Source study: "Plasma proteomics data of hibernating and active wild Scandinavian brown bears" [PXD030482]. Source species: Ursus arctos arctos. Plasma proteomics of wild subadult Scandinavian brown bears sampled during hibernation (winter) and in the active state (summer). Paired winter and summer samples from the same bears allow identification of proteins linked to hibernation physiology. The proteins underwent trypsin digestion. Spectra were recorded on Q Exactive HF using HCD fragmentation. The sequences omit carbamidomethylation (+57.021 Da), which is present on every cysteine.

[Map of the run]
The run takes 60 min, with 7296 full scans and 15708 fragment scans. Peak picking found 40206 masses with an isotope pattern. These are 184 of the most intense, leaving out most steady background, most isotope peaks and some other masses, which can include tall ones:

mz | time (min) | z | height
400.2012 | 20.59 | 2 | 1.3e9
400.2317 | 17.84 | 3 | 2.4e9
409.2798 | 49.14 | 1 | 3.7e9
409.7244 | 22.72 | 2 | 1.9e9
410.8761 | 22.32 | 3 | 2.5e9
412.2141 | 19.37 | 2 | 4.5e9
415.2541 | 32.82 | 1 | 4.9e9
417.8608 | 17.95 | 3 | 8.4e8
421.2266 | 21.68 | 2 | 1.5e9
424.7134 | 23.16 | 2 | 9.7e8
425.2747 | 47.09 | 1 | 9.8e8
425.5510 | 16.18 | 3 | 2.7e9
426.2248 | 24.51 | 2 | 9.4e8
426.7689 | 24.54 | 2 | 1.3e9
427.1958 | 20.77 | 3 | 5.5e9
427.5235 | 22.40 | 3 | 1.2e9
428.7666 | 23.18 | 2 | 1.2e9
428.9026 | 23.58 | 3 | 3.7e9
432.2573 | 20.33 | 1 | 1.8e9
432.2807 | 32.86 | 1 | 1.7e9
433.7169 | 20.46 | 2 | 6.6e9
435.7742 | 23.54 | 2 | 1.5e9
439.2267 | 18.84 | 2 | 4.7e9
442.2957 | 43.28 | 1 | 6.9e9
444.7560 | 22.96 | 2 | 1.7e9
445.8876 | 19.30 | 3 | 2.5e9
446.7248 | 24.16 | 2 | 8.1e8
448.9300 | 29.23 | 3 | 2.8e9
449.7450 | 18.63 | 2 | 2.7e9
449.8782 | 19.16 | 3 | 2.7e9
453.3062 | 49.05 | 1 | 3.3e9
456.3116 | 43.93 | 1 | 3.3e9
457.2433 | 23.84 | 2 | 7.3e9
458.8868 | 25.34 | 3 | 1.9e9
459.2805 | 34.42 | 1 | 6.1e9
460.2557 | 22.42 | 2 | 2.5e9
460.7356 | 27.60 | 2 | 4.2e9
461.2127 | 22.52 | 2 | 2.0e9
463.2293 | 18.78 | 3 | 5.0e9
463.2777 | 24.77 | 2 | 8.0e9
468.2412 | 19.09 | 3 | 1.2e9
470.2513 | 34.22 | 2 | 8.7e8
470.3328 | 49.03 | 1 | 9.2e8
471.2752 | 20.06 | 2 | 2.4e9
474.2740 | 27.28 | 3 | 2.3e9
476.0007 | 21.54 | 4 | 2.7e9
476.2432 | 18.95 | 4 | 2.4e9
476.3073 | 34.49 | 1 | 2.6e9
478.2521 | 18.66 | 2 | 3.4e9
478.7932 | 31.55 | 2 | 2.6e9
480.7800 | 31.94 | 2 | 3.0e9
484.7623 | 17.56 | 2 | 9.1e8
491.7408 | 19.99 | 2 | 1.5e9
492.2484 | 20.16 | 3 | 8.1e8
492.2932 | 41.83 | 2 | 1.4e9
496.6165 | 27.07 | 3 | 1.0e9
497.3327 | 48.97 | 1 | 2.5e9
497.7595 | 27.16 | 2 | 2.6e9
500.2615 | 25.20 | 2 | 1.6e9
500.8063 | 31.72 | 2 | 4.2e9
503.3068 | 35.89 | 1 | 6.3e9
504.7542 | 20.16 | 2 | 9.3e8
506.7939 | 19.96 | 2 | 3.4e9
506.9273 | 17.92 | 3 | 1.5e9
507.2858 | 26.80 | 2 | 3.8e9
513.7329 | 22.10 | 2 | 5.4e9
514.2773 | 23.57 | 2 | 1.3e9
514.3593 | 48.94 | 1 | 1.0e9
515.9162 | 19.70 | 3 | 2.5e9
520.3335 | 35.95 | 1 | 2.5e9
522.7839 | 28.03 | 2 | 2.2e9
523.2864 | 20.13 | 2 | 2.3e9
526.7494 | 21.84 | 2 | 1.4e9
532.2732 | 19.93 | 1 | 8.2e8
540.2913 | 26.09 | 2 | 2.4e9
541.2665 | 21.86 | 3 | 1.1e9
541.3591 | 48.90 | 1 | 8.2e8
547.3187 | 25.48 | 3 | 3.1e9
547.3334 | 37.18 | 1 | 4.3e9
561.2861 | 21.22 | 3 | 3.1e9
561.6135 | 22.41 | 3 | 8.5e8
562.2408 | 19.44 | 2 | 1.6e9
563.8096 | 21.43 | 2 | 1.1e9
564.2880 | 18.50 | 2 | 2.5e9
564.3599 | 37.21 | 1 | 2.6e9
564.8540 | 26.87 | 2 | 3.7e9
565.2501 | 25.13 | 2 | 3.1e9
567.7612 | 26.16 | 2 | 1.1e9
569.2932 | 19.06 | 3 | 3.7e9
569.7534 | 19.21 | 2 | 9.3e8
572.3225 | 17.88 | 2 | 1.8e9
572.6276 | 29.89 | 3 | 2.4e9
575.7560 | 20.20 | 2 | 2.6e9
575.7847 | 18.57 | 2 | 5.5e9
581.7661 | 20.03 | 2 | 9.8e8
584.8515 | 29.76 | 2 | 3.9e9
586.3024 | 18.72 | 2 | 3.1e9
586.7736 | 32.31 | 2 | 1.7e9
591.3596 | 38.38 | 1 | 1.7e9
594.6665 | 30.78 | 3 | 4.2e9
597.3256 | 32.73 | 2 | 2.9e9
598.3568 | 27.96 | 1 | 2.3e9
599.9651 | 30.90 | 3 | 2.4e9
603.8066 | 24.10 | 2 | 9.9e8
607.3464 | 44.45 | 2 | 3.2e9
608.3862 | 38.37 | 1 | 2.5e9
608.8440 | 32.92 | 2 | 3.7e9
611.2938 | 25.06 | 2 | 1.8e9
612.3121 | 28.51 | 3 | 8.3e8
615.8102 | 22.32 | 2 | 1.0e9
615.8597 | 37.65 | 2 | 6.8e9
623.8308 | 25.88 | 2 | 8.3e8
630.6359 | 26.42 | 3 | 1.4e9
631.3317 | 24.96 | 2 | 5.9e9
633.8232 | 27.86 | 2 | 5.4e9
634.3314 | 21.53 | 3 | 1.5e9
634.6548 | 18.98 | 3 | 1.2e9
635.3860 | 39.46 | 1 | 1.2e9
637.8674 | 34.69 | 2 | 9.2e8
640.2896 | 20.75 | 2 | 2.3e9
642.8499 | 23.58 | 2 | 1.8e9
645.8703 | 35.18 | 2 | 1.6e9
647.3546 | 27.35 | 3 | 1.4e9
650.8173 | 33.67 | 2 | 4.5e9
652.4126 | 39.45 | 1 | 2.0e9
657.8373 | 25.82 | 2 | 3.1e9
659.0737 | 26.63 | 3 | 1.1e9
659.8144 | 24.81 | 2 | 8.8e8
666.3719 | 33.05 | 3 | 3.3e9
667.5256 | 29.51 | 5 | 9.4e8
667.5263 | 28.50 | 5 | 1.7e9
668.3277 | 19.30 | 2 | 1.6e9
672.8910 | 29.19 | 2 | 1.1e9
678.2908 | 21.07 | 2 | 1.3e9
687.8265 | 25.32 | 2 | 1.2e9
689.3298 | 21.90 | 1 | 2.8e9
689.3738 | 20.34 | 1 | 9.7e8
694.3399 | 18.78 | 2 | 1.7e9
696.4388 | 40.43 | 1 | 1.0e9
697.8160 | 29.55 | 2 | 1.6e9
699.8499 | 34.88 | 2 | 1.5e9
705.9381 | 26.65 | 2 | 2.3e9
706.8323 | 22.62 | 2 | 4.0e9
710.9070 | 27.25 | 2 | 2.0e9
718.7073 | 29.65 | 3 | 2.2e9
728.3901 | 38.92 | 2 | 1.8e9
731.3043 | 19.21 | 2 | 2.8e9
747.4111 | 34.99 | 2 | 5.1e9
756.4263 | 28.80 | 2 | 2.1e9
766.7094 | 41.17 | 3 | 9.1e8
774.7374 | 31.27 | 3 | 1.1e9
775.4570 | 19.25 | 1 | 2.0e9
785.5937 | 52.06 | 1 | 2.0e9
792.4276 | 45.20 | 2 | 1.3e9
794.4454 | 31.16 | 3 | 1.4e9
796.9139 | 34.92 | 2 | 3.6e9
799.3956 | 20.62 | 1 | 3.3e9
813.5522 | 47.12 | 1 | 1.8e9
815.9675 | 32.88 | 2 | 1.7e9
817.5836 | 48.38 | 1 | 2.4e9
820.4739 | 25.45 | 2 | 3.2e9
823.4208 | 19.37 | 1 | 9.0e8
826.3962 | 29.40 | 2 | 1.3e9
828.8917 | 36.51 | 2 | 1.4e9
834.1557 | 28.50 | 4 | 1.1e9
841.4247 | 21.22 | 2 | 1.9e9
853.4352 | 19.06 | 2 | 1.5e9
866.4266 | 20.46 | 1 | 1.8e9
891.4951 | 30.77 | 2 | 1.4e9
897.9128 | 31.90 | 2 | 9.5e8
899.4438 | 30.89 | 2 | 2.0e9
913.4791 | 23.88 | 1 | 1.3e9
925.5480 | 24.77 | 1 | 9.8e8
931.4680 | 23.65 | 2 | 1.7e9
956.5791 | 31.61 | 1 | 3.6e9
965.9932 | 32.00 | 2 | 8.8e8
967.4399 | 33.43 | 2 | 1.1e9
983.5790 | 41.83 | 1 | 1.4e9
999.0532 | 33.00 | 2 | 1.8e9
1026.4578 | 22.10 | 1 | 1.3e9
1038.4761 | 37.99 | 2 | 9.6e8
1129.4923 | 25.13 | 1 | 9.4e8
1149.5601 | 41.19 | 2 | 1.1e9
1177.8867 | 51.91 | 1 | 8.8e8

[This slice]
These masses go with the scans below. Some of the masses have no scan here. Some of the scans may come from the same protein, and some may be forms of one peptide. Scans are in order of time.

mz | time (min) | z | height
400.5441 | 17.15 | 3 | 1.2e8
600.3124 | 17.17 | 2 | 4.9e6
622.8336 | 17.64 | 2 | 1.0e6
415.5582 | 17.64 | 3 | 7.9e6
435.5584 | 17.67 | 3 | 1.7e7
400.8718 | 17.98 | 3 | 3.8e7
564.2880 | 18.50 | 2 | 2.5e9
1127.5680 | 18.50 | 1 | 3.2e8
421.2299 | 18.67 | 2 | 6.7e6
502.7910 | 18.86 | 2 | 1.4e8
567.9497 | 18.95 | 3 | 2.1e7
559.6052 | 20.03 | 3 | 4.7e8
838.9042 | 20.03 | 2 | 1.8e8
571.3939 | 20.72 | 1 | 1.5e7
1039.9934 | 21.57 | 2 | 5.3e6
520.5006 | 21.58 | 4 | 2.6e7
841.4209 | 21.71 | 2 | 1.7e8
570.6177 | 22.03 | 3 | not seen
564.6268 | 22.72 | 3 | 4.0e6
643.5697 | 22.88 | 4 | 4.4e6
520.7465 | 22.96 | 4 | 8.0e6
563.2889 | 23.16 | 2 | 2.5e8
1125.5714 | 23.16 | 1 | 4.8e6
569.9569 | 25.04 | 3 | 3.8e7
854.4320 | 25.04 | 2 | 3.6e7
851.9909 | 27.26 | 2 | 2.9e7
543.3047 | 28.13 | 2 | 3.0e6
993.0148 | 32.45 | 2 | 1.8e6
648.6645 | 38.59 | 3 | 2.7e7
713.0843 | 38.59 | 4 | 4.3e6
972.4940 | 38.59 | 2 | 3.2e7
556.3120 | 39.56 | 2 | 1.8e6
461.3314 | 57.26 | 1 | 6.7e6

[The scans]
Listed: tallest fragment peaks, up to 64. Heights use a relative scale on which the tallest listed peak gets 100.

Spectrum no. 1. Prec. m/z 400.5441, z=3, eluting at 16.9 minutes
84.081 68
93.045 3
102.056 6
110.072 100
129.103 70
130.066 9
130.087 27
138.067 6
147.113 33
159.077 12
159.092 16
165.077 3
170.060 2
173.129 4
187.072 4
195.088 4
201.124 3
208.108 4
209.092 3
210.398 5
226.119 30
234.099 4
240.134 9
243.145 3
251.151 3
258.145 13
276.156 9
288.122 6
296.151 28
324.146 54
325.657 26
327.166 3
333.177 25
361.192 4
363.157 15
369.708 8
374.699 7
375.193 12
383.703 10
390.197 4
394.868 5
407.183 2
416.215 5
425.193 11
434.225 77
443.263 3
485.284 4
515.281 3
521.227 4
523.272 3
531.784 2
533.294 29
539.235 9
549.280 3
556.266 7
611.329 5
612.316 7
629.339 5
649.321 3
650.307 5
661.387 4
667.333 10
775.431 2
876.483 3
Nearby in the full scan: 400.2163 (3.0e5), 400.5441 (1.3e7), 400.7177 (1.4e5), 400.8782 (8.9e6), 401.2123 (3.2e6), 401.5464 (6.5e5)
Identified fragments: {"y1 +K": 147.113, "y2 +E": 276.156, "y3 +G": 333.177, "y4 +T": 434.225, "y5 +V": 533.294, "y6 +K": 661.387, "y7 +N": 775.431, "y8 +T": 876.483, "y9++ +W": 531.784, "b2 +HW": 324.146, "b3 +T": 425.193, "b4 +N": 539.235, "b5 +K": 667.333, "b6++ +V": 383.703, "y1-H2O": 129.103, "y1-NH3": 130.087, "y2-H2O": 258.145, "y2-NH3++": 130.066, "y4-H2O": 416.215, "y5-H2O": 515.281, "y9-NH3++": 523.272, "b3-H2O": 407.183, "b4-H2O": 521.227, "b5-H2O": 649.321, "b5-NH3": 650.307, "b5-NH3++": 325.657, "b6-H2O++": 374.699, "b6-NH3++": 375.193, "a2": 296.151, "precursor-NH3+++": 394.868, "int(TG)": 159.077, "int(VT-CO)": 173.129, "int(GE)": 187.072, "int(VT)": 201.124, "int(NK)": 243.145, "int(TGE)": 288.122, "int(TNKV)": 443.263, "imm(K-NH3)": 84.081, "imm(E)": 102.056, "imm(H)": 110.072, "imm(W)": 159.092}
Peptide matches:
#1 HWTNKVTGEK [99%]
Protein: Haptoglobin (A0A452S2W8, Ursus americanus)

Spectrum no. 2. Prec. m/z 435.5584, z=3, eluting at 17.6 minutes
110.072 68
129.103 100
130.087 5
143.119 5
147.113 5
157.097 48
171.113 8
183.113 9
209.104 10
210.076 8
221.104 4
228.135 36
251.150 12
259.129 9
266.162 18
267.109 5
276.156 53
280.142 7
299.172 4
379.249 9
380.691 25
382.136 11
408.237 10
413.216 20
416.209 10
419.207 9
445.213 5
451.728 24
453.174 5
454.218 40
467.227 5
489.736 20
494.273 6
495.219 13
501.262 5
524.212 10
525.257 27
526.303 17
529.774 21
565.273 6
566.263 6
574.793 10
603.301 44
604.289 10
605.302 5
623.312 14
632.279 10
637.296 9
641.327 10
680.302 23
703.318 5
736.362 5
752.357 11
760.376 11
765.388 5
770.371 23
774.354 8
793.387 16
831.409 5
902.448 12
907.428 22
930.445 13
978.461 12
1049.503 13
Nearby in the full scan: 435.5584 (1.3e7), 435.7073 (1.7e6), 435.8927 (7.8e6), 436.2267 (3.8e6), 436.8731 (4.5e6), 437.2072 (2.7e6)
Identified fragments: {"y2 +KE": 276.156, "y3 +H": 413.216, "y4 +I": 526.303, "y5 +D": 641.327, "y6 +E": 770.371, "y7 +H": 907.428, "y7++": 454.218, "y8 +A": 978.461, "y8++": 489.736, "y9 +A": 1049.503, "y9++": 525.257, "y10++ +V": 574.793, "y11++ +G": 603.301, "b2 +VG": 157.097, "y2-NH3": 259.129, "y5-H2O": 623.312, "y6-H2O": 752.357, "y7-H2O++": 445.213, "a2": 129.103, "int(VA-CO)": 143.119, "int(VA)": 171.113, "int(AH)": 209.104, "int(GVA)": 228.135, "int(IH)": 251.150, "int(HK)": 266.162, "int(HE)": 267.109, "int(AAH)": 280.142, "int(GVAA)": 299.172, "int(IHK)": 379.249, "int(HED)": 382.136, "int(AHED)": 453.174, "int(DIHK)": 494.273, "int(HEDI)": 495.219, "imm(H)": 110.072}
Peptide matches:
#1 VGVAAHEDIHKE [99%]
Protein: Protein S100 (S100A8, A0A452V4U3, Ursus maritimus)

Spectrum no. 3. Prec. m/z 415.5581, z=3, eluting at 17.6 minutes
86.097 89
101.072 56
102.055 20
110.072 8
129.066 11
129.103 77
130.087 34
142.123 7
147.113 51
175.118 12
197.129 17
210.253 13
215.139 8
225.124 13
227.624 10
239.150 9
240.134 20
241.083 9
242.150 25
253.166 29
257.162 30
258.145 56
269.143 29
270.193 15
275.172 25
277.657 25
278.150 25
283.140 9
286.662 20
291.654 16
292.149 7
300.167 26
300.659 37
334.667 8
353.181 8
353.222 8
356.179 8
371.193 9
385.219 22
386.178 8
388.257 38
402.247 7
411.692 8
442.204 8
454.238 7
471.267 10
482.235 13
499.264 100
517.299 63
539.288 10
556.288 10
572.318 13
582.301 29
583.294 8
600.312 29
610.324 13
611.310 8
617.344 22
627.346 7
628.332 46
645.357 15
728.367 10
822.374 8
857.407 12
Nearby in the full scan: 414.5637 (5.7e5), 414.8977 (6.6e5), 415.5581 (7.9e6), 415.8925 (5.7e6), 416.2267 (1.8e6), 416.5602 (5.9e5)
Identified fragments: {"y1 +K": 147.113, "y2 +Q": 275.172, "y3 +L": 388.257, "y4 +E": 517.299, "y5 +Q": 645.357, "b2 +LR": 270.193, "b3 +D": 385.219, "b4 +N": 499.264, "b5 +T": 600.312, "b5++": 300.659, "b6 +Q": 728.367, "b7 +E": 857.407, "y1-H2O": 129.103, "y1-NH3": 130.087, "y2-H2O": 257.162, "y2-NH3": 258.145, "y5-H2O": 627.346, "y5-NH3": 628.332, "b2-NH3": 253.166, "b4-NH3": 482.235, "b5-H2O": 582.301, "b5-H2O++": 291.654, "b5-NH3++": 292.149, "b6-NH3++": 356.179, "a4": 471.267, "a5": 572.318, "int(LQ)": 242.150, "int(QEL-H2O)": 353.181, "int(QEL)": 371.193, "int(RDN)": 386.178, "imm(L/I)": 86.097, "imm(Q)": 101.072, "imm(E)": 102.055}
Peptide matches:
#1 LRDNTQELQK [99%]
Protein: Apolipoprotein A-IV (APOA4, A0A8M1FT95, Ursus maritimus)

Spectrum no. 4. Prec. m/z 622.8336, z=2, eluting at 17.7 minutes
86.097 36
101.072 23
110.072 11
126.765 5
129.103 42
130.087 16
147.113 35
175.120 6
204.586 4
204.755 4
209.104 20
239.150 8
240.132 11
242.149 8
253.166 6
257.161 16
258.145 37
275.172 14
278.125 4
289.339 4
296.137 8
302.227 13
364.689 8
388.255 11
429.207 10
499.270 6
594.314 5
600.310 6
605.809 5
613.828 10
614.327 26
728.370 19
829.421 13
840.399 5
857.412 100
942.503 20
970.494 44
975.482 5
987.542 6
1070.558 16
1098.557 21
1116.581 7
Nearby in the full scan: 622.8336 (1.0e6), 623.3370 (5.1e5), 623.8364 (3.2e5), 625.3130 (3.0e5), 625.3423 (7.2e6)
Same neutral mass as scan 3, at another charge and at about the same time. Shared peaks include scan 3's b5, b6, b7, y1, y2 and y3.
Identified fragments: {"y1 +K": 147.113, "y2 +Q": 275.172, "y3 +L": 388.255, "y8": 975.482, "b5": 600.310, "b6 +Q": 728.370, "b6++": 364.689, "b7 +E": 857.412, "b7++": 429.207, "b8 +L": 970.494, "b9 +Q": 1098.557, "y1-H2O": 129.103, "y1-NH3": 130.087, "y2-H2O": 257.161, "y2-NH3": 258.145, "b2-NH3": 253.166, "a7": 829.421, "a8": 942.503, "a9": 1070.558, "precursor-H2O++": 613.828, "precursor-NH3++": 614.327, "int(LQ)": 242.149, "imm(L/I)": 86.097, "imm(Q)": 101.072}
Peptide matches:
#1 LRDNTQELQK [99%]
Protein: Apolipoprotein A-IV (APOA4, A0A8M1FT95, Ursus maritimus)

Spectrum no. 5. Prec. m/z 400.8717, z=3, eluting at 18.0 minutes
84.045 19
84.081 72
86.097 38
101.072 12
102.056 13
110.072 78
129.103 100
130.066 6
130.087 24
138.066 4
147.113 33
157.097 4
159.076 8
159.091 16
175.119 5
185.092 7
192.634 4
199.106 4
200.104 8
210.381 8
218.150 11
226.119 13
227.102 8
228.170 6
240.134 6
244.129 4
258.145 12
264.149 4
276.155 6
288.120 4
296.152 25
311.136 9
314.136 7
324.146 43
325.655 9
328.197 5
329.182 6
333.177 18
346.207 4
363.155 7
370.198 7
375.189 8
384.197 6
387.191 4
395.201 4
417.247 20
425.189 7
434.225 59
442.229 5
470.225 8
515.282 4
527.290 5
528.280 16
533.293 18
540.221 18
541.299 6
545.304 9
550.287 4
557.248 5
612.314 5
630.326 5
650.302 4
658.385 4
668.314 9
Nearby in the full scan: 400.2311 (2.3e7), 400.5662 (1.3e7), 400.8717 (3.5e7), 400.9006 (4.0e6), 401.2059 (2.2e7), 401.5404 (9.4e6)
Against scan 1, the neutral mass is about 0.98 Da heavier. The peaks in common include that scan's b2, b3, y1, y2, y3, y4 and y5. Moved by the same mass, divided by the ion's charge: that scan's b4 to 540.221, b5 to 668.314, b6++ to 384.197.
Identified fragments: {"y1 +K": 147.113, "y2 +E": 276.155, "y3 +G": 333.177, "y4 +T": 434.225, "y5 +V": 533.293, "b2 +HW": 324.146, "b3 +T": 425.189, "b4 +N(deam)": 540.221, "b5 +K": 668.314, "b6++ +V": 384.197, "y1-H2O": 129.103, "y1-NH3": 130.087, "y2-H2O": 258.145, "y2-NH3++": 130.066, "y5-H2O": 515.282, "b5-H2O": 650.302, "b5-H2O++": 325.655, "b6-H2O++": 375.189, "a2": 296.152, "precursor-NH3+++": 395.201, "int(TG)": 159.076, "int(KV)": 228.170, "int(N(deam)K)": 244.129, "int(TGE)": 288.120, "imm(E-H2O)": 84.045, "imm(K-NH3)": 84.081, "imm(E)": 102.056, "imm(H)": 110.072, "imm(W)": 159.091}
Peptide matches:
#1 HWTN(deam)KVTGEK [98%]
Protein: Haptoglobin (A0A452S2W8, Ursus americanus)

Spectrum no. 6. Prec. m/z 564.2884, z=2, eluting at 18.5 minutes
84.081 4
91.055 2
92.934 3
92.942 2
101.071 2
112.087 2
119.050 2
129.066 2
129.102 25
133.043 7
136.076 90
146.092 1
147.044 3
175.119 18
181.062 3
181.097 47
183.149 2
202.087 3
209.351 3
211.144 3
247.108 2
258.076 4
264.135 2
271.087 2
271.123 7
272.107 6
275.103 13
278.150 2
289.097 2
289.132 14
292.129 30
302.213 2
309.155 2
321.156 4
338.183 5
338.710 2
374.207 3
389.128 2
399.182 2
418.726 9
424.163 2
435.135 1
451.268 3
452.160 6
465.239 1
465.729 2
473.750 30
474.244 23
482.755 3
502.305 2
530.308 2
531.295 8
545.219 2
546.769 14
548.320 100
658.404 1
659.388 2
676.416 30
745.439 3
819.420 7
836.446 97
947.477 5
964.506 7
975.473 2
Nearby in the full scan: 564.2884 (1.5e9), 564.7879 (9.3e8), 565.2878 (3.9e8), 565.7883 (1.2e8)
Identified fragments: {"y1 +R": 175.119, "y2 +Y": 338.183, "y3 +L": 451.268, "y4 +P": 548.320, "y5 +K": 676.416, "y5++": 338.710, "y6 +C": 836.446, "y6++": 418.726, "y7 +Q": 964.506, "y7++": 482.755, "b2 +YQ": 292.129, "b3 +C": 452.160, "y2-NH3": 321.156, "y4-H2O": 530.308, "y4-NH3": 531.295, "y5-NH3": 659.388, "y6-NH3": 819.420, "y7-NH3": 947.477, "y7-NH3++": 474.244, "b2-NH3": 275.103, "b3-NH3": 435.135, "a2": 264.135, "a3": 424.163, "int(PL-CO)": 183.149, "int(PL)": 211.144, "int(QC)": 289.097, "int(CK)": 289.132, "int(PLY)": 374.207, "int(KPLY)": 502.305, "imm(K-NH3)": 84.081, "imm(Q)": 101.071, "imm(R-NH3)": 112.087, "imm(C(cam))": 133.043, "imm(Y)": 136.076}
Peptide matches:
#1 YQCKPLYR [99%]
Protein: Haptoglobin (A0A452S2W8, Ursus americanus)

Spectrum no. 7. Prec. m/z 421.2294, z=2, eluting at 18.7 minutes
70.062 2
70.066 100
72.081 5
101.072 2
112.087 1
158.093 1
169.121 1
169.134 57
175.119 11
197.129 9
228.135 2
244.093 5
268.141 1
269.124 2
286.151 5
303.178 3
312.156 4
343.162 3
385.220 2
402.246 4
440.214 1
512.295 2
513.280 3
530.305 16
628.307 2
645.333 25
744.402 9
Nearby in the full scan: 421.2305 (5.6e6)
Identified fragments: {"y1 +R": 175.119, "y2 +Q": 303.178, "y3 +V": 402.246, "y4 +Q": 530.305, "y5 +D": 645.333, "y6 +V": 744.402, "b2 +PV": 197.129, "b3 +D": 312.156, "b4 +Q": 440.214, "y1-NH3": 158.093, "y2-NH3": 286.151, "y3-NH3": 385.220, "y4-H2O": 512.295, "y4-NH3": 513.280, "y5-NH3": 628.307, "a2": 169.134, "int(QV)": 228.135, "int(DQ)": 244.093, "int(VDQ)": 343.162, "imm(P)": 70.066, "imm(V)": 72.081, "imm(Q)": 101.072, "imm(R-NH3)": 112.087}
Peptide matches:
#1 PVDQVQR [99%]
Protein: Haptoglobin (A0A452S2W8, Ursus americanus)

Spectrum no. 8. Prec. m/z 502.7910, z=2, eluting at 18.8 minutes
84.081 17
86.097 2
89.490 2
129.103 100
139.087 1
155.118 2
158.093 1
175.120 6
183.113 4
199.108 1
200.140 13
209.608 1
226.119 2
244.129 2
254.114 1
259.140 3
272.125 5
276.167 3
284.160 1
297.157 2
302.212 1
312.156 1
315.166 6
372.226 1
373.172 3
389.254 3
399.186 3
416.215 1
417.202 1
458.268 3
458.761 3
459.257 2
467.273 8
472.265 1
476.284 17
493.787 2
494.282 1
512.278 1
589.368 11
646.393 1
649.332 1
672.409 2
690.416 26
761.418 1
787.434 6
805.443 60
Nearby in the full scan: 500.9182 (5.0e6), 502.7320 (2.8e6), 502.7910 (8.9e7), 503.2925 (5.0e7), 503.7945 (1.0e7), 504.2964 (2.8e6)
Identified fragments: {"y1 +R": 175.120, "y2 +T": 276.167, "y3 +I": 389.254, "y4 +S": 476.284, "y5 +L": 589.368, "y6 +T": 690.416, "y7 +D": 805.443, "y8++ +K": 467.273, "b2 +AK": 200.140, "b3 +D": 315.166, "b4 +T": 416.215, "y1-NH3": 158.093, "y2-NH3": 259.140, "y3-NH3": 372.226, "y4-NH3": 459.257, "y6-H2O": 672.409, "y7-H2O": 787.434, "y8-NH3++": 458.761, "b2-NH3": 183.113, "b3-H2O": 297.157, "b4-NH3": 399.186, "b5-NH3": 512.278, "precursor-H2O++": 493.787, "precursor-NH3++": 494.282, "int(KD)": 244.129, "int(DTLS)": 417.202, "imm(K-NH3)": 84.081, "imm(L/I)": 86.097}
Peptide matches:
#1 AKDTLSITR [99%]
Protein: Ig-like domain-containing protein (A0A452RR23, Ursus americanus)

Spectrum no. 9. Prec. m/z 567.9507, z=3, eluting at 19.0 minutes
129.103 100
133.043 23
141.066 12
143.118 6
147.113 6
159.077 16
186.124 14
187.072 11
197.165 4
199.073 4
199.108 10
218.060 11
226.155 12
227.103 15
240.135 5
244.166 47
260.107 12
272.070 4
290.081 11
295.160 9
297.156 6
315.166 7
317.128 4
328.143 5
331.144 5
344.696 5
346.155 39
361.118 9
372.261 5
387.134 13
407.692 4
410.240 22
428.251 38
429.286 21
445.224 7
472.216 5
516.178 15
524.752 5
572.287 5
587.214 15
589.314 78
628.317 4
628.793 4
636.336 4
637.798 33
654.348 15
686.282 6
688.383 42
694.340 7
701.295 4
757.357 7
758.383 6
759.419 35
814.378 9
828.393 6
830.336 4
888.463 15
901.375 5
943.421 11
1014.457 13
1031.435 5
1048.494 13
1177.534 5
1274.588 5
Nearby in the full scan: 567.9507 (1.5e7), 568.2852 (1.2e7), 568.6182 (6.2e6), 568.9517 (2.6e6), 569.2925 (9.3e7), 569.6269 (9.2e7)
Identified fragments: {"y1 +K": 147.113, "y2 +P": 244.166, "y3 +K": 372.261, "y4 +G": 429.286, "y5 +C": 589.314, "y5++": 295.160, "y6 +V": 688.383, "y6++": 344.696, "y7 +A": 759.419, "y8 +E": 888.463, "y9 +C": 1048.494, "y9++": 524.752, "y10 +E": 1177.534, "y11 +P": 1274.588, "y11++": 637.798, "y12++ +L": 694.340, "y13++ +K": 758.383, "b2 +GE": 187.072, "b3 +K": 315.166, "b4 +L": 428.251, "b6 +PE": 654.348, "b7 +C": 814.378, "b7++": 407.692, "b8 +E": 943.421, "b8++": 472.216, "b9 +A": 1014.457, "y1-H2O": 129.103, "y2-H2O": 226.155, "y5-NH3": 572.287, "y11-H2O++": 628.793, "b3-H2O": 297.156, "b4-H2O": 410.240, "b6-H2O": 636.336, "a2": 159.077, "int(GK)": 186.124, "int(PE-CO)": 199.108, "int(CG)": 218.060, "int(PE)": 227.103, "int(VC)": 260.107, "int(EC-H2O)": 272.070, "int(EC)": 290.081, "int(VCG)": 317.128, "int(AVC)": 331.144, "int(CGK)": 346.155, "int(CEA)": 361.118, "int(PEC)": 387.134, "int(VCGK)": 445.224, "int(PECE)": 516.178, "int(PECEA)": 587.214, "int(PECEAV)": 686.282, "imm(C(cam))": 133.043}
Peptide matches:
#1 GEKLPECEAVCGKPK [99%]
Protein: Haptoglobin (A0A452S2W8, Ursus americanus)

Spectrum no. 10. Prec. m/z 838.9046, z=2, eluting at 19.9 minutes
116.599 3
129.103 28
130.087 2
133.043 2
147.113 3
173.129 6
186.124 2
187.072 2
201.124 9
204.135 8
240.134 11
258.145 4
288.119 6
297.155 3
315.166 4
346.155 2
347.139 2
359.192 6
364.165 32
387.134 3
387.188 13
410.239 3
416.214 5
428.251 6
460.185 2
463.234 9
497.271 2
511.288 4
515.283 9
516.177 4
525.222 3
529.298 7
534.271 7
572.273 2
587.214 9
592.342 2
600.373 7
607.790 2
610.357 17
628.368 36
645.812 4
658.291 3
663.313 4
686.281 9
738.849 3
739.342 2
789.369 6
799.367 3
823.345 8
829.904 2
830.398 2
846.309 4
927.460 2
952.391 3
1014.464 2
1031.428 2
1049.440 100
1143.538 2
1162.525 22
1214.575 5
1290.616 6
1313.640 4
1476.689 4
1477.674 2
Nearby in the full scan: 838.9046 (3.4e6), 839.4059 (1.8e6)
Identified fragments: {"y1 +K": 147.113, "y2 +G": 204.135, "y3 +C": 364.165, "y4 +V": 463.234, "y5 +A": 534.271, "y6 +E": 663.313, "y7 +C": 823.345, "y8 +E": 952.391, "y9 +P": 1049.440, "y9++": 525.222, "y10 +L": 1162.525, "y11 +K": 1290.616, "y11++": 645.812, "y13 +GE": 1476.689, "y13++": 738.849, "y14++ +T": 789.369, "b2 +VT": 201.124, "b3 +G": 258.145, "b4 +E": 387.188, "b5 +K": 515.283, "b6 +L": 628.368, "b10": 1143.538, "b10++": 572.273, "b11 +A": 1214.575, "b11++": 607.790, "b12 +V": 1313.640, "y1-H2O": 129.103, "y1-NH3": 130.087, "y2-H2O": 186.124, "y3-H2O": 346.155, "y3-NH3": 347.139, "y9-H2O": 1031.428, "b3-H2O": 240.134, "b5-H2O": 497.271, "b6-H2O": 610.357, "a2": 173.129, "a4": 359.192, "a6": 600.373, "precursor-H2O++": 829.904, "precursor-NH3++": 830.398, "int(GE)": 187.072, "int(TGE)": 288.119, "int(GEK-H2O)": 297.155, "int(GEK)": 315.166, "int(PEC)": 387.134, "int(TGEK)": 416.214, "int(GEKL)": 428.251, "int(CEAV)": 460.185, "int(PECE)": 516.177, "int(PECEA)": 587.214, "int(PECEAV)": 686.281, "imm(C(cam))": 133.043}
Peptide matches:
#1 VTGEKLPECEAVCGK [99%]
Protein: Haptoglobin (A0A452S2W8, Ursus americanus)

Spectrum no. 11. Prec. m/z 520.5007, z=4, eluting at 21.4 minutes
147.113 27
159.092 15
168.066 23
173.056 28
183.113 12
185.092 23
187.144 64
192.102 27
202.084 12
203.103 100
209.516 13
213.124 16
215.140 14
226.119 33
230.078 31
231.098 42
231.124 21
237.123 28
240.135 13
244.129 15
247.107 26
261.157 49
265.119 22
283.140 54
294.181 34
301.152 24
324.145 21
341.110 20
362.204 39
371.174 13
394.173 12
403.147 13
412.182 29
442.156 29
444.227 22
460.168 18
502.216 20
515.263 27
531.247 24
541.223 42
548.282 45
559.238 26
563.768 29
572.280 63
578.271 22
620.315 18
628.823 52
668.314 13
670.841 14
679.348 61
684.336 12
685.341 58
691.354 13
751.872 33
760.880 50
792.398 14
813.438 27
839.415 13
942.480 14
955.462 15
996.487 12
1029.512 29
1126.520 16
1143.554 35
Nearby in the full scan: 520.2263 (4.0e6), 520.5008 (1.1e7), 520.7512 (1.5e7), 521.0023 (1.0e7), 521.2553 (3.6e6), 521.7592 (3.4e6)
Identified fragments: {"y1 +K": 147.113, "y2 +N": 261.157, "y3 +T": 362.204, "y4 +W": 548.282, "y5 +H": 685.341, "y6 +K": 813.438, "y7 +E": 942.480, "y8 +S": 1029.512, "y8++": 515.263, "y9 +N": 1143.554, "y9++": 572.280, "y10++ +L": 628.823, "y11++ +T": 679.348, "y12++ +Y": 760.880, "b2 +TE": 231.098, "b4 +GD": 403.147, "b5 +G": 460.168, "b6 +V": 559.238, "y2-NH3": 244.129, "y5-NH3": 668.314, "y9-NH3": 1126.520, "y9-NH3++": 563.768, "y10-NH3++": 620.315, "y11-NH3++": 670.841, "y12-H2O++": 751.872, "b5-H2O": 442.156, "b6-H2O": 541.223, "a2": 203.103, "int(GD)": 173.056, "int(TL-CO)": 187.144, "int(NS)": 202.084, "int(TL)": 215.140, "int(GDG)": 230.078, "int(YT-CO)": 237.123, "int(YT-H2O)": 247.107, "int(YT)": 265.119, "int(HW)": 324.145, "imm(W)": 159.092}
Peptide matches:
#1 TEGDGVYTLNSEKHWTNK [99%]
Protein: Haptoglobin (A0A452S2W8, Ursus americanus)

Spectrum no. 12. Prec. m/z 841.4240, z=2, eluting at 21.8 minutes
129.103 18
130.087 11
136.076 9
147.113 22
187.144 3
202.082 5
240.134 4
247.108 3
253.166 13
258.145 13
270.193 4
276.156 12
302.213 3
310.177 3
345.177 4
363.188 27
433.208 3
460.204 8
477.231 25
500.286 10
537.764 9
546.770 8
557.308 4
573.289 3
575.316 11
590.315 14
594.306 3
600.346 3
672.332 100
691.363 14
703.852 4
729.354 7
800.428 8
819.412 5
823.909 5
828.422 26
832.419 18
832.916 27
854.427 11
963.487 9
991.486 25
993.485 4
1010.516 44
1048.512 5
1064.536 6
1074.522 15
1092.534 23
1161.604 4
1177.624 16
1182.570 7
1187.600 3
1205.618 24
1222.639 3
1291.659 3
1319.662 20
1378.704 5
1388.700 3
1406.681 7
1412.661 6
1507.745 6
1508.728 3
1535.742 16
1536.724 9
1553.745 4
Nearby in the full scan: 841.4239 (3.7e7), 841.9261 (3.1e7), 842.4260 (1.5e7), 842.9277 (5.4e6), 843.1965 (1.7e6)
Identified fragments: {"y1 +K": 147.113, "y2 +E": 276.156, "y3 +S": 363.188, "y4 +N": 477.231, "y5 +L": 590.315, "y6 +T": 691.363, "y7 +Y": 854.427, "y9 +GV": 1010.516, "y11 +GD": 1182.570, "y13 +TE": 1412.661, "b2 +LR": 270.193, "b4 +TE": 500.286, "b5 +G": 557.308, "b6 +D": 672.332, "b7 +G": 729.354, "b8 +V": 828.422, "b9 +Y": 991.486, "b10 +T": 1092.534, "b10++": 546.770, "b11 +L": 1205.618, "b12 +N": 1319.662, "b13 +S": 1406.681, "b13++": 703.852, "b14 +E": 1535.742, "y1-H2O": 129.103, "y1-NH3": 130.087, "y2-H2O": 258.145, "y3-H2O": 345.177, "y4-NH3": 460.204, "y5-NH3": 573.289, "y9-NH3": 993.485, "b2-NH3": 253.166, "b10-H2O": 1074.522, "b10-H2O++": 537.764, "b11-H2O": 1187.600, "b11-H2O++": 594.306, "a8": 800.428, "a9": 963.487, "a10": 1064.536, "a11": 1177.624, "a12": 1291.659, "a13": 1378.704, "a14": 1507.745, "precursor-H2O++": 832.419, "precursor-NH3++": 832.916, "int(NS)": 202.082, "imm(Y)": 136.076}
Peptide matches:
#1 LRTEGDGVYTLNSEK [99%]
Protein: Haptoglobin (A0A452S2W8, Ursus americanus)

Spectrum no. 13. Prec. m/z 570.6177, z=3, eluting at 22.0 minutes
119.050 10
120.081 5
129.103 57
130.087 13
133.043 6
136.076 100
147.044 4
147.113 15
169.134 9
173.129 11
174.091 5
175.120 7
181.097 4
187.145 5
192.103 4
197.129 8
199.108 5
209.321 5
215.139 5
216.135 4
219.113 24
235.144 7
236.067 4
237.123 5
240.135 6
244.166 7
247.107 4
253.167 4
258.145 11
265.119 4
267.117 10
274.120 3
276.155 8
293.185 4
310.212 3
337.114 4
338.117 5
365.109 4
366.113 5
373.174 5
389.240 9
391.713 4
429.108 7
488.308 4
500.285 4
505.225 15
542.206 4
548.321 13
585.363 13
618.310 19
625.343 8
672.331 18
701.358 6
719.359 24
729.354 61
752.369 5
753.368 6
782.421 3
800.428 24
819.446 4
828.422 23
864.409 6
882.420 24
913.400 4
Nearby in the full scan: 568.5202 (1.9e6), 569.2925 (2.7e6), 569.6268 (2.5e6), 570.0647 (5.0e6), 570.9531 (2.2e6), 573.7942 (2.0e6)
Compared with scan 12, the neutral mass is about 28.00 Da heavier. Recurring here: scan 12's b4, b6, b7, b8, y1 and y2. Shifted by that mass: scan 12's y4 to 505.225, y5 to 618.310, y6 to 719.359, y7 to 882.420.
Identified fragments: {"y1 +K": 147.113, "y2 +E": 276.155, "y4 +NS(fo)": 505.225, "y5 +L": 618.310, "y6 +T": 719.359, "y7 +Y": 882.420, "b4": 500.285, "b6 +GD": 672.331, "b7 +G": 729.354, "b8 +V": 828.422, "y1-H2O": 129.103, "y1-NH3": 130.087, "y2-H2O": 258.145, "y3-H2O": 373.174, "y7-H2O": 864.409, "b2-NH3": 253.167, "a7": 701.358, "a8": 800.428, "int(TL-CO)": 187.145, "int(TL-H2O)": 197.129, "int(TL)": 215.139, "int(YT-CO)": 237.123, "int(YT-H2O)": 247.107, "int(YT)": 265.119, "imm(Y)": 136.076}
Peptide matches:
#1 LRTEGDGVYTLNS(fo)EK [90%]
Protein: Haptoglobin (A0A452S2W8, Ursus americanus)

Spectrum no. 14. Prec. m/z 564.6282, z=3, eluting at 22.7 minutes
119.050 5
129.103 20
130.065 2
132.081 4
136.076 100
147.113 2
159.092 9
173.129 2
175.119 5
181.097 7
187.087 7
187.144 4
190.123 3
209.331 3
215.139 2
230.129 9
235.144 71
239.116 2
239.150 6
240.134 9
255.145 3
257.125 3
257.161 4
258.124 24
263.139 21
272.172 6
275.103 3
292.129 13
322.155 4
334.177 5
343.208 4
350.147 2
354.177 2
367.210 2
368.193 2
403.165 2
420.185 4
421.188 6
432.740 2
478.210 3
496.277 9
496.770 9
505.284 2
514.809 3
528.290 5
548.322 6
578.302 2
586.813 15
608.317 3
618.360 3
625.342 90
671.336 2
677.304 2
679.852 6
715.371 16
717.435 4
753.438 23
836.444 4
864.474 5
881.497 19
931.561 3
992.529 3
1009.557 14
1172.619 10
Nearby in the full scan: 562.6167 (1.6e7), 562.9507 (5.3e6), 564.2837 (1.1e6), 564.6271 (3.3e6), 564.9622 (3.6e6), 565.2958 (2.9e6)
Identified fragments: {"y1 +R": 175.119, "y2 +P": 272.172, "y3 +A": 343.208, "y5 +GQ": 528.290, "y6 +P": 625.342, "y7 +K": 753.438, "y8 +Q": 881.497, "y9 +Q": 1009.557, "y9++": 505.284, "y10 +Y": 1172.619, "y10++": 586.813, "y11++ +W": 679.852, "y12++ +A": 715.371, "b2 +YV": 263.139, "b3 +A": 334.177, "y2-NH3": 255.145, "y6-NH3": 608.317, "y8-NH3": 864.474, "y8-NH3++": 432.740, "y9-NH3": 992.529, "y9-NH3++": 496.770, "y10-NH3++": 578.302, "y11-NH3++": 671.336, "a2": 235.144, "int(AW-CO)": 230.129, "int(QQ)": 257.125, "int(QK)": 257.161, "int(AW)": 258.124, "int(YQ)": 292.129, "int(PGQA)": 354.177, "int(AWY)": 421.188, "int(WYQ)": 478.210, "imm(Y)": 136.076, "imm(W)": 159.092}
Peptide matches:
#1 YVAWYQQKPGQAPR [99%]
Protein: Ig-like domain-containing protein (A0A452TS96, Ursus maritimus)

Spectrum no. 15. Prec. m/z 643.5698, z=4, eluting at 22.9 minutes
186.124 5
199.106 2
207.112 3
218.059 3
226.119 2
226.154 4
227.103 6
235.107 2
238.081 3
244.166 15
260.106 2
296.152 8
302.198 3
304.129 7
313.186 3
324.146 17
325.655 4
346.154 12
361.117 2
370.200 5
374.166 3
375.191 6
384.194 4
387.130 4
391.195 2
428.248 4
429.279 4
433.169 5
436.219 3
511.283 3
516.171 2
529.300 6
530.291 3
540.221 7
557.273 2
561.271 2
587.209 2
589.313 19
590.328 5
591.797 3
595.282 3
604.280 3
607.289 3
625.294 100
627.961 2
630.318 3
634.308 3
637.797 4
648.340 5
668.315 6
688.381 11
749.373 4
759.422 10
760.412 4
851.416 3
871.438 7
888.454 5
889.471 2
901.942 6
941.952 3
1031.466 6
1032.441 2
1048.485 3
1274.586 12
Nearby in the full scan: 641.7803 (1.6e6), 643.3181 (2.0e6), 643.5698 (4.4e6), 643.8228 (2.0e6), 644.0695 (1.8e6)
Identified fragments: {"y2 +PK": 244.166, "y4 +GK": 429.279, "y5 +C": 589.313, "y6 +V": 688.381, "y7 +A": 759.422, "y8 +E": 888.454, "y9 +C": 1048.485, "y11 +PE": 1274.586, "y11++": 637.797, "y15++": 851.416, "y16++ +T": 901.942, "y20+++": 749.373, "b2 +HW": 324.146, "b4 +TN(deam)": 540.221, "b5 +K": 668.315, "b6++ +V": 384.194, "b10++": 591.797, "b11++ +L": 648.340, "b14+++ +PEC": 561.271, "b15+++ +E": 604.280, "b16+++ +A": 627.961, "y2-H2O": 226.154, "y8-NH3": 871.438, "y8-NH3++": 436.219, "y9-NH3": 1031.466, "b5-H2O++": 325.655, "b6-H2O++": 375.191, "a2": 296.152, "int(GK)": 186.124, "int(PE-CO)": 199.106, "int(CG)": 218.059, "int(PE)": 227.103, "int(VC)": 260.106, "int(CGK)": 346.154, "int(CEA)": 361.117, "int(PEC)": 387.130, "int(GEKL)": 428.248, "int(PECE)": 516.171, "int(PECEA)": 587.209}
Peptide matches:
#1 HWTN(deam)KVTGEKLPECEAVCGKPK with an M+2 precursor [90%]
Protein: Haptoglobin (A0A452S2W8, Ursus americanus)

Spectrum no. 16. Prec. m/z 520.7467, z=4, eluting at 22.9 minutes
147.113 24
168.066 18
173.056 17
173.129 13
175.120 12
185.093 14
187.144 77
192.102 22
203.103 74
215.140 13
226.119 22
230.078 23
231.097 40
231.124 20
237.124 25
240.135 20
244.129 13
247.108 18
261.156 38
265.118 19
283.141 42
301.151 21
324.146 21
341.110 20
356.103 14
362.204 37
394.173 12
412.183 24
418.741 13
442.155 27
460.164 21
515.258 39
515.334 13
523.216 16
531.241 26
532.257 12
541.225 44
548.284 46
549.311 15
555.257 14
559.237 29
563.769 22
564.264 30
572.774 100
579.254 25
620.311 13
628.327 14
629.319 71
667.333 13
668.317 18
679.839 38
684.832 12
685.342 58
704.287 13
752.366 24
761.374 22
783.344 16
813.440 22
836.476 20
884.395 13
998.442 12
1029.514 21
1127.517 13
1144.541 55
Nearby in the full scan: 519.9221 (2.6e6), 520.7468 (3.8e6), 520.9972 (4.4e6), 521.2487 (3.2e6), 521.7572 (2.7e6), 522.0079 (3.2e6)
Against scan 11, this peptide measures about 0.98 Da heavier. Shared peaks include that scan's y1, y2, y3, y4, y5, y6, y8 and y8++. Moved by the same mass, divided by the ion's charge: that scan's y9 to 1144.541, y9++ to 572.774, y10++ to 629.319, y11++ to 679.839, y12++ to 761.374.
Identified fragments: {"y1 +K": 147.113, "y2 +N": 261.156, "y3 +T": 362.204, "y4 +W": 548.284, "y5 +H": 685.342, "y6 +K": 813.440, "y8 +SE": 1029.514, "y8++": 515.258, "y9 +N(deam)": 1144.541, "y9++": 572.774, "y10++ +L": 629.319, "y11++ +T": 679.839, "y12++ +Y": 761.374, "b2 +TE": 231.097, "b5 +GDG": 460.164, "b6 +V": 559.237, "y2-NH3": 244.129, "y5-H2O": 667.333, "y5-NH3": 668.317, "y9-NH3": 1127.517, "y9-H2O++": 563.769, "y9-NH3++": 564.264, "y10-H2O++": 620.311, "y12-H2O++": 752.366, "b5-H2O": 442.155, "b6-H2O": 541.225, "b7-H2O": 704.287, "a2": 203.103, "a6": 531.241, "int(GD)": 173.056, "int(TL-CO)": 187.144, "int(TL)": 215.140, "int(GDG)": 230.078, "int(YT-CO)": 237.124, "int(YT-H2O)": 247.108, "int(YT)": 265.118, "int(HW)": 324.146}
Peptide matches:
#1 TEGDGVYTLN(deam)SEKHWTNK [99%]
Protein: Haptoglobin (A0A452S2W8, Ursus americanus)

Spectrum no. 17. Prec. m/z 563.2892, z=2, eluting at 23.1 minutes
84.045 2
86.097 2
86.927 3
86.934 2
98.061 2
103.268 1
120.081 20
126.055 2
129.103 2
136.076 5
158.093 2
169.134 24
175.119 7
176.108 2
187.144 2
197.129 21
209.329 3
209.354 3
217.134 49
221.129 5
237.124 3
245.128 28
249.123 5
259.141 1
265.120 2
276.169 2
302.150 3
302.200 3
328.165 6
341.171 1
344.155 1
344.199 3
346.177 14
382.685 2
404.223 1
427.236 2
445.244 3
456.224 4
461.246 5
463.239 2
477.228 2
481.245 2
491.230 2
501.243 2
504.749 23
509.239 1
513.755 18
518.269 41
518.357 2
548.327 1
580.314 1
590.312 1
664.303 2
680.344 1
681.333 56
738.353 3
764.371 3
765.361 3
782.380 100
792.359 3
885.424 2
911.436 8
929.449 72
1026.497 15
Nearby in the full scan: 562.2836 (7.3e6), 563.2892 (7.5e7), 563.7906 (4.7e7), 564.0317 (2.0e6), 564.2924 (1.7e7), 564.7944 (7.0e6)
Identified fragments: {"y1 +R": 175.119, "y2 +T": 276.169, "y3 +Q": 404.223, "y4 +G": 461.246, "y5 +G": 518.269, "y6 +Y": 681.333, "y6++": 341.171, "y7 +T": 782.380, "y8 +F": 929.449, "y9 +P": 1026.497, "y9++": 513.755, "b2 +VP": 197.129, "b3 +F": 344.199, "b4 +T": 445.244, "y1-NH3": 158.093, "y2-NH3": 259.141, "y5-NH3": 501.243, "y6-NH3": 664.303, "y7-H2O": 764.371, "y7-NH3": 765.361, "y7-H2O++": 382.685, "y8-H2O": 911.436, "y8-H2O++": 456.224, "y9-H2O++": 504.749, "b4-H2O": 427.236, "a2": 169.134, "int(PF-CO)": 217.134, "int(FT-CO)": 221.129, "int(TY-CO)": 237.124, "int(PF)": 245.128, "int(FT)": 249.123, "int(TY)": 265.120, "int(PFT-H2O)": 328.165, "int(GGQT)": 344.155, "int(PFT)": 346.177, "int(PFTY)": 509.239, "imm(Q-NH3)": 84.045, "imm(F)": 120.081, "imm(Y)": 136.076}
Peptide matches:
#1 VPFTYGGQTR [99%]
Protein: Joining chain of multimeric IgA and IgM (JCHAIN, A0A452QYQ7, Ursus americanus)

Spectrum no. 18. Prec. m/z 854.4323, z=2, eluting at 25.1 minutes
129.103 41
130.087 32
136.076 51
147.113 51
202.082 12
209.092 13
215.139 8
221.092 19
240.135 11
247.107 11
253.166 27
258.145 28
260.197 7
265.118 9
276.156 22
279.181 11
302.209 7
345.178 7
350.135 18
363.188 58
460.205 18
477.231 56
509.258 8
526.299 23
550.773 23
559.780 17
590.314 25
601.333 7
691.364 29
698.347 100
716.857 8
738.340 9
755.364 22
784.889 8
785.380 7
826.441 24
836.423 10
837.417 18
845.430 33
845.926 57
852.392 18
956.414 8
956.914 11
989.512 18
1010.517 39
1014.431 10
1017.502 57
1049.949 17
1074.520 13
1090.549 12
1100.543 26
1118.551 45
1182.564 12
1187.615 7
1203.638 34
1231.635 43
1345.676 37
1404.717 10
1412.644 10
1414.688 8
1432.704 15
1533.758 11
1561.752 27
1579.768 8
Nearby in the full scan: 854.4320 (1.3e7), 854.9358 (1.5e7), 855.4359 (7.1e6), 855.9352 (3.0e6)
Relative to scan 12, this peptide measures about 26.02 Da heavier. Shared peaks include scan 12's y2, y3, y4, y5, y6, y9, y11 and y13. Moved by the same mass: scan 12's b4 to 526.299, b6 to 698.347, b7 to 755.364, b9 to 1017.502, b10 to 1118.551.
Identified fragments: {"y1 +K": 147.113, "y2 +E": 276.156, "y3 +S": 363.188, "y4 +N": 477.231, "y5 +L": 590.314, "y6 +T": 691.364, "y9 +GVY": 1010.517, "y11 +GD": 1182.564, "y13 +TE": 1412.644, "y14++ +R": 784.889, "b4": 526.299, "b6 +GD": 698.347, "b7 +G": 755.364, "b9 +VY": 1017.502, "b9++": 509.258, "b10 +T": 1118.551, "b10++": 559.780, "b11 +L": 1231.635, "b12 +N": 1345.676, "b13 +S": 1432.704, "b13++": 716.857, "b14 +E": 1561.752, "y1-H2O": 129.103, "y1-NH3": 130.087, "y2-H2O": 258.145, "y3-H2O": 345.178, "y4-NH3": 460.205, "b2-NH3": 279.181, "b7-NH3": 738.340, "b8-H2O": 836.423, "b8-NH3": 837.417, "b10-H2O": 1100.543, "b10-H2O++": 550.773, "b13-H2O": 1414.688, "a9": 989.512, "a10": 1090.549, "a11": 1203.638, "a13": 1404.717, "a14": 1533.758, "precursor-H2O++": 845.430, "precursor-NH3++": 845.926, "int(NS)": 202.082, "int(TL)": 215.139, "int(YT-H2O)": 247.107, "int(YT)": 265.118, "imm(Y)": 136.076}
Peptide matches:
#1 (+26)-LRTEGDGVYTLNSEK [85%]
Protein: Haptoglobin (A0A452S2W8, Ursus americanus)

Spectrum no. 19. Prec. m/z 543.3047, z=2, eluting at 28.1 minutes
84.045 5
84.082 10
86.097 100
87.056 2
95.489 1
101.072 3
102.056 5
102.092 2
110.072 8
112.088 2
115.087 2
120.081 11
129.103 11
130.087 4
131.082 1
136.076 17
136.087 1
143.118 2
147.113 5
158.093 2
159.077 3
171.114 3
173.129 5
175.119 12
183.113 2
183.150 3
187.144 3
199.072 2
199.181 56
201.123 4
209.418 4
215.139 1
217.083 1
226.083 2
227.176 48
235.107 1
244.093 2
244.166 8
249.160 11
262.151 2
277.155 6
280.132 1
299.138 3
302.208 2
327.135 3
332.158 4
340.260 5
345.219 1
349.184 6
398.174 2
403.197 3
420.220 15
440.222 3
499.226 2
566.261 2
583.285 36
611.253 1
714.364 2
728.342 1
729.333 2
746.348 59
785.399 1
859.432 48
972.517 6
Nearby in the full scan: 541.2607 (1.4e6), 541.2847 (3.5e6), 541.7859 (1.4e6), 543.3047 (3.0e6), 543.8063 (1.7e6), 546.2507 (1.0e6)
Identified fragments: {"y1 +R": 175.119, "y2 +S": 262.151, "y3 +S": 349.184, "y4 +A": 420.220, "y5 +Y": 583.285, "y6 +Y": 746.348, "y7 +I": 859.432, "y8 +L": 972.517, "b2 +LL": 227.176, "b3 +I": 340.260, "y1-NH3": 158.093, "y3-NH3": 332.158, "y4-NH3": 403.197, "y5-NH3": 566.261, "y6-H2O": 728.342, "a2": 199.181, "int(AS-CO)": 131.082, "int(AS)": 159.077, "int(YA)": 235.107, "int(IY-CO)": 249.160, "int(IY)": 277.155, "int(YY-CO)": 299.138, "int(YY)": 327.135, "int(YYA)": 398.174, "int(IYY)": 440.222, "imm(L/I)": 86.097, "imm(R-NH3)": 112.088, "imm(Y)": 136.076}
Peptide matches:
#1 LLIYYASSR [99%]
Protein: Ig-like domain-containing protein (A0A452TS96, Ursus maritimus)

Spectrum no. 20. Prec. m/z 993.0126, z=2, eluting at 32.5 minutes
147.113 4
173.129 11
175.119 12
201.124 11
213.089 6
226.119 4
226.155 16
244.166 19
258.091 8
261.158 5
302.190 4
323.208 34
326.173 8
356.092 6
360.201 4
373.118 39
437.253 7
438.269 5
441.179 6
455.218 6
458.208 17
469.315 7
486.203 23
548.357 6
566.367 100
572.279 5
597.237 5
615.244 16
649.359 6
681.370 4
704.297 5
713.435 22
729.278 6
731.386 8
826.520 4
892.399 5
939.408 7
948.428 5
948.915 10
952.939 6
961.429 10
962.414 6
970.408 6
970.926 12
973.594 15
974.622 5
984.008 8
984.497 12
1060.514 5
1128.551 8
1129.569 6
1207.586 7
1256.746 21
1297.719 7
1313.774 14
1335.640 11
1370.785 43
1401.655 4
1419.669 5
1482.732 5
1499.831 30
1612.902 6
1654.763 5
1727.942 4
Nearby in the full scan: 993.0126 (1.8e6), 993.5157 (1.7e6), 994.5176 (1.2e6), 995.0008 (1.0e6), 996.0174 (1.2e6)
Identified fragments: {"y1 +K": 147.113, "y2 +P": 244.166, "y4 +PK": 469.315, "y5 +P": 566.367, "y6 +F": 713.435, "y7 +I": 826.520, "y8 +F": 973.594, "y11 +PSV": 1256.746, "y12 +G": 1313.774, "y13 +G": 1370.785, "y14 +E": 1499.831, "y15 +L": 1612.902, "y16 +D": 1727.942, "b2 +CP": 258.091, "b3 +D": 373.118, "b4 +L": 486.203, "b5 +E": 615.244, "b13": 1419.669, "y2-H2O": 226.155, "b5-H2O": 597.237, "b13-H2O": 1401.655, "a4": 458.208, "precursor-H2O++": 984.008, "precursor-NH3++": 984.497, "int(PD)": 213.089, "int(FI)": 261.158, "int(PPK)": 323.208, "int(PDL)": 326.173, "int(PDLE)": 455.218}
Peptide matches:
#1 CPDLEGGPSVFIFPPKPK [99%]
Protein: a variant or close relative of Ig-like domain-containing protein (A0A452RR23, Ursus americanus)

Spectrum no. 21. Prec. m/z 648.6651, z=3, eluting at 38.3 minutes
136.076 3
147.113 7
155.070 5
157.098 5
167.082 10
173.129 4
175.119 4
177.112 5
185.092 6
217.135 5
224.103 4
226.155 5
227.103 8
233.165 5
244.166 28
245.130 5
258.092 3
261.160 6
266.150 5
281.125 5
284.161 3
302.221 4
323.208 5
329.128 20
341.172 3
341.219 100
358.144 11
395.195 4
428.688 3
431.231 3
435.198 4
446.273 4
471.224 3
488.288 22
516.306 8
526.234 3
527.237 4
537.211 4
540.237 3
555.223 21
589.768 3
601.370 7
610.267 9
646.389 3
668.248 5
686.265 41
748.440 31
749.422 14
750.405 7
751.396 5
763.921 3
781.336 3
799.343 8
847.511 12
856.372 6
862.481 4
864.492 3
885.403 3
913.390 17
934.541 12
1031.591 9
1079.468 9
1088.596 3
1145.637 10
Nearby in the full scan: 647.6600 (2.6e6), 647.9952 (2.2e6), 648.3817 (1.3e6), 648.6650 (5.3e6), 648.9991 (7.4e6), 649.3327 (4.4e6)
Identified fragments: {"y1 +K": 147.113, "y2 +P": 244.166, "y3 +P": 341.219, "y4 +F": 488.288, "y5 +I": 601.370, "y6 +F": 748.440, "y7 +V": 847.511, "y8 +S": 934.541, "y9 +P": 1031.591, "y9++": 516.306, "y11 +GG": 1145.637, "b2 +CP": 258.092, "b3 +A": 329.128, "b5 +PE": 555.223, "b6 +M": 686.265, "b7 +L": 799.343, "b8 +G": 856.372, "b9 +G": 913.390, "y2-H2O": 226.155, "y3-H2O": 323.208, "y14-NH3++": 751.396, "b5-H2O": 537.211, "b6-H2O": 668.248, "b7-H2O": 781.336, "b11-H2O": 1079.468, "a9": 885.403, "int(PS-CO)": 157.098, "int(PS-H2O)": 167.082, "int(PS)": 185.092, "int(PE)": 227.103, "int(FI-CO)": 233.165, "int(ML)": 245.130, "int(FI)": 261.160, "int(PAP)": 266.150, "int(PSV)": 284.161, "int(PEM)": 358.144, "int(PAPE)": 395.195, "int(PSVF)": 431.231, "int(PEML)": 471.224, "int(PAPEM)": 526.234}
Peptide matches:
#1 CPAPEMLGGPSVFIFPPK [99%]
Protein: Ig-like domain-containing protein (A0A452RR23, Ursus americanus)

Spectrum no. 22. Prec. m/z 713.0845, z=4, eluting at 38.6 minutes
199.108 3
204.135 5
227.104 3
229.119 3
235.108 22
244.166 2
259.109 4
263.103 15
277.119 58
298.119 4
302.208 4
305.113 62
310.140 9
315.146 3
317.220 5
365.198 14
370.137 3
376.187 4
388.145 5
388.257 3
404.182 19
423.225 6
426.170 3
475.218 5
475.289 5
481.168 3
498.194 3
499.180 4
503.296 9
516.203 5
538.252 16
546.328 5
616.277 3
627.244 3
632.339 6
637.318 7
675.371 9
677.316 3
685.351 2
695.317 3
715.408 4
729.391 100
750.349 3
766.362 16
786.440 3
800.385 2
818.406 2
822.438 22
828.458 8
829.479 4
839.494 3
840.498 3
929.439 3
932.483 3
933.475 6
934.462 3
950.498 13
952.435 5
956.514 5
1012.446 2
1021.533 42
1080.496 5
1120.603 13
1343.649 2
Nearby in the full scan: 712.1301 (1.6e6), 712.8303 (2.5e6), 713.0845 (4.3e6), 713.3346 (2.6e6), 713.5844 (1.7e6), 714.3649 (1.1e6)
Identified fragments: {"y4": 503.296, "y5 +E": 632.339, "y6 +P": 729.391, "y6++": 365.198, "y7 +V": 828.458, "y8 +Q": 956.514, "y12": 1343.649, "b2 +DF": 263.103, "b3 +Y": 426.170, "y16-H2O++": 934.462, "a2": 235.108, "int(PPD)": 310.140, "int(QSN(deam)G)": 388.145, "int(PPDI)": 423.225, "int(PPDID)": 538.252, "int(PPDIDV)": 637.318}
Peptide matches:
#1 DFYPPDIDVEWQSN(deam)GQQVPETNIR with an M+1 precursor [85%]
Protein: Ig-like domain-containing protein (A0A452RR23, Ursus americanus)

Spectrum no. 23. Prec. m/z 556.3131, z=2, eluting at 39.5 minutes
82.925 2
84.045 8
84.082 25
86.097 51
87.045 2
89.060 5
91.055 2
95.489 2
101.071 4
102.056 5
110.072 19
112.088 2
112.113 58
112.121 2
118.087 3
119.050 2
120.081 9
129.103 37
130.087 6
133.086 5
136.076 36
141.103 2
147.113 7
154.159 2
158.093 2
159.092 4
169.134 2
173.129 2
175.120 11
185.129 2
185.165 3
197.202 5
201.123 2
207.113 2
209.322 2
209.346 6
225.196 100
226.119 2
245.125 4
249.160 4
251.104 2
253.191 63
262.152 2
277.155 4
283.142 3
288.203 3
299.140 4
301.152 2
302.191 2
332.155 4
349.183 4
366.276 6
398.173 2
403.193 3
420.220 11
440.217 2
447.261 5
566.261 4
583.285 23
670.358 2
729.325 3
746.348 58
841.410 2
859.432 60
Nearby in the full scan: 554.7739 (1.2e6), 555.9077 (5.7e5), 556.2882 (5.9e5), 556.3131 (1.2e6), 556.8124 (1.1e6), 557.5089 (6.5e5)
Compared with scan 19, the neutral mass is about 26.02 Da heavier. Recurring here: scan 19's y1, y2, y3, y4, y5, y6 and y7. Moved by the same mass: scan 19's b2 to 253.191, b3 to 366.276.
Identified fragments: {"y1 +R": 175.120, "y2 +S": 262.152, "y3 +S": 349.183, "y4 +A": 420.220, "y5 +Y": 583.285, "y6 +Y": 746.348, "y7 +I": 859.432, "b2 +(+26)-LL": 253.191, "b3 +I": 366.276, "y1-NH3": 158.093, "y2-NH3": 245.125, "y3-NH3": 332.155, "y4-NH3": 403.193, "y5-NH3": 566.261, "y5-H2O++": 283.142, "y6-NH3": 729.325, "a1": 112.113, "a2": 225.196, "int(IY-CO)": 249.160, "int(IY)": 277.155, "int(YYA)": 398.173, "int(IYY)": 440.217, "imm(L/I)": 86.097, "imm(R-NH3)": 112.088, "imm(Y)": 136.076}
Peptide matches:
#1 (+26)-LLIYYASSR [85%]
Protein: Ig-like domain-containing protein (A0A452TS96, Ursus maritimus)

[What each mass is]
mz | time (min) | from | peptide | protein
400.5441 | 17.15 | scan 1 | HWTNKVTGEK | Haptoglobin (A0A452S2W8)
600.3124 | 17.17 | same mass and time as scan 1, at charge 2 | HWTNKVTGEK | Haptoglobin (A0A452S2W8)
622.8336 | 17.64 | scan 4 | LRDNTQELQK | APOA4
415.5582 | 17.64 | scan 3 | LRDNTQELQK | APOA4
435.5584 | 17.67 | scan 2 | VGVAAHEDIHKE | S100A8
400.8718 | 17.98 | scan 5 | HWTN(deam)KVTGEK | Haptoglobin (A0A452S2W8)
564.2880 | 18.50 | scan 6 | YQCKPLYR | Haptoglobin (A0A452S2W8)
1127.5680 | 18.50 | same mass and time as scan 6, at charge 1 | YQCKPLYR | Haptoglobin (A0A452S2W8)
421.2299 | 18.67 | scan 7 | PVDQVQR | Haptoglobin (A0A452S2W8)
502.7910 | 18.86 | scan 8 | AKDTLSITR | Ig-like domain-containing protein (A0A452RR23)
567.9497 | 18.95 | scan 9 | GEKLPECEAVCGKPK | Haptoglobin (A0A452S2W8)
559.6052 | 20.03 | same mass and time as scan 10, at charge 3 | VTGEKLPECEAVCGK | Haptoglobin (A0A452S2W8)
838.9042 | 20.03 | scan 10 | VTGEKLPECEAVCGK | Haptoglobin (A0A452S2W8)
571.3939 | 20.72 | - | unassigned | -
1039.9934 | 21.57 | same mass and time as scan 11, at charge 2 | TEGDGVYTLNSEKHWTNK | Haptoglobin (A0A452S2W8)
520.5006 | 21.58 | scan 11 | TEGDGVYTLNSEKHWTNK | Haptoglobin (A0A452S2W8)
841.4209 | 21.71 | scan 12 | LRTEGDGVYTLNSEK | Haptoglobin (A0A452S2W8)
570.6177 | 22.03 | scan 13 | LRTEGDGVYTLNS(fo)EK | Haptoglobin (A0A452S2W8)
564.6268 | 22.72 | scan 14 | YVAWYQQKPGQAPR | Ig-like domain-containing protein (A0A452TS96)
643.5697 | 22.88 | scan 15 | HWTN(deam)KVTGEKLPECEAVCGKPK with an M+2 precursor | Haptoglobin (A0A452S2W8)
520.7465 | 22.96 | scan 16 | TEGDGVYTLN(deam)SEKHWTNK | Haptoglobin (A0A452S2W8)
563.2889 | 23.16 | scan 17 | VPFTYGGQTR | JCHAIN
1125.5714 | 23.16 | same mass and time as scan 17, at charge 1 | VPFTYGGQTR | JCHAIN
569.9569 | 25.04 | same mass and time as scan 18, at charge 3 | (+26)-LRTEGDGVYTLNSEK | Haptoglobin (A0A452S2W8)
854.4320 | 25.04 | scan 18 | (+26)-LRTEGDGVYTLNSEK | Haptoglobin (A0A452S2W8)
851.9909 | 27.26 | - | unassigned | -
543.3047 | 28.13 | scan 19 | LLIYYASSR | Ig-like domain-containing protein (A0A452TS96)
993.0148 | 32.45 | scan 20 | CPDLEGGPSVFIFPPKPK | a variant or close relative of Ig-like domain-containing protein (A0A452RR23)
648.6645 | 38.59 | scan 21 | CPAPEMLGGPSVFIFPPK | Ig-like domain-containing protein (A0A452RR23)
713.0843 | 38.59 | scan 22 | DFYPPDIDVEWQSN(deam)GQQVPETNIR with an M+1 precursor | Ig-like domain-containing protein (A0A452RR23)
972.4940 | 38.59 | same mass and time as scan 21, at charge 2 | CPAPEMLGGPSVFIFPPK | Ig-like domain-containing protein (A0A452RR23)
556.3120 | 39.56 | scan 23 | (+26)-LLIYYASSR | Ig-like domain-containing protein (A0A452TS96)
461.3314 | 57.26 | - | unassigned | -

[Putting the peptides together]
- Scans 1, 5, 6, 7, 9, 10, 11, 12, 13, 15, 16 and 18: 8 peptides of Haptoglobin (A0A452S2W8, Ursus americanus). These scans cover residues 49-93 and 95-101 of its 346 residues.
- Scans 8, 20, 21 and 22: 4 peptides of Ig-like domain-containing protein (A0A452RR23, Ursus americanus) or of its close relatives.
- Scans 14, 19 and 23: 2 peptides of Ig-like domain-containing protein (A0A452TS96, Ursus maritimus). These scans cover residues 32-54 of its 97 residues.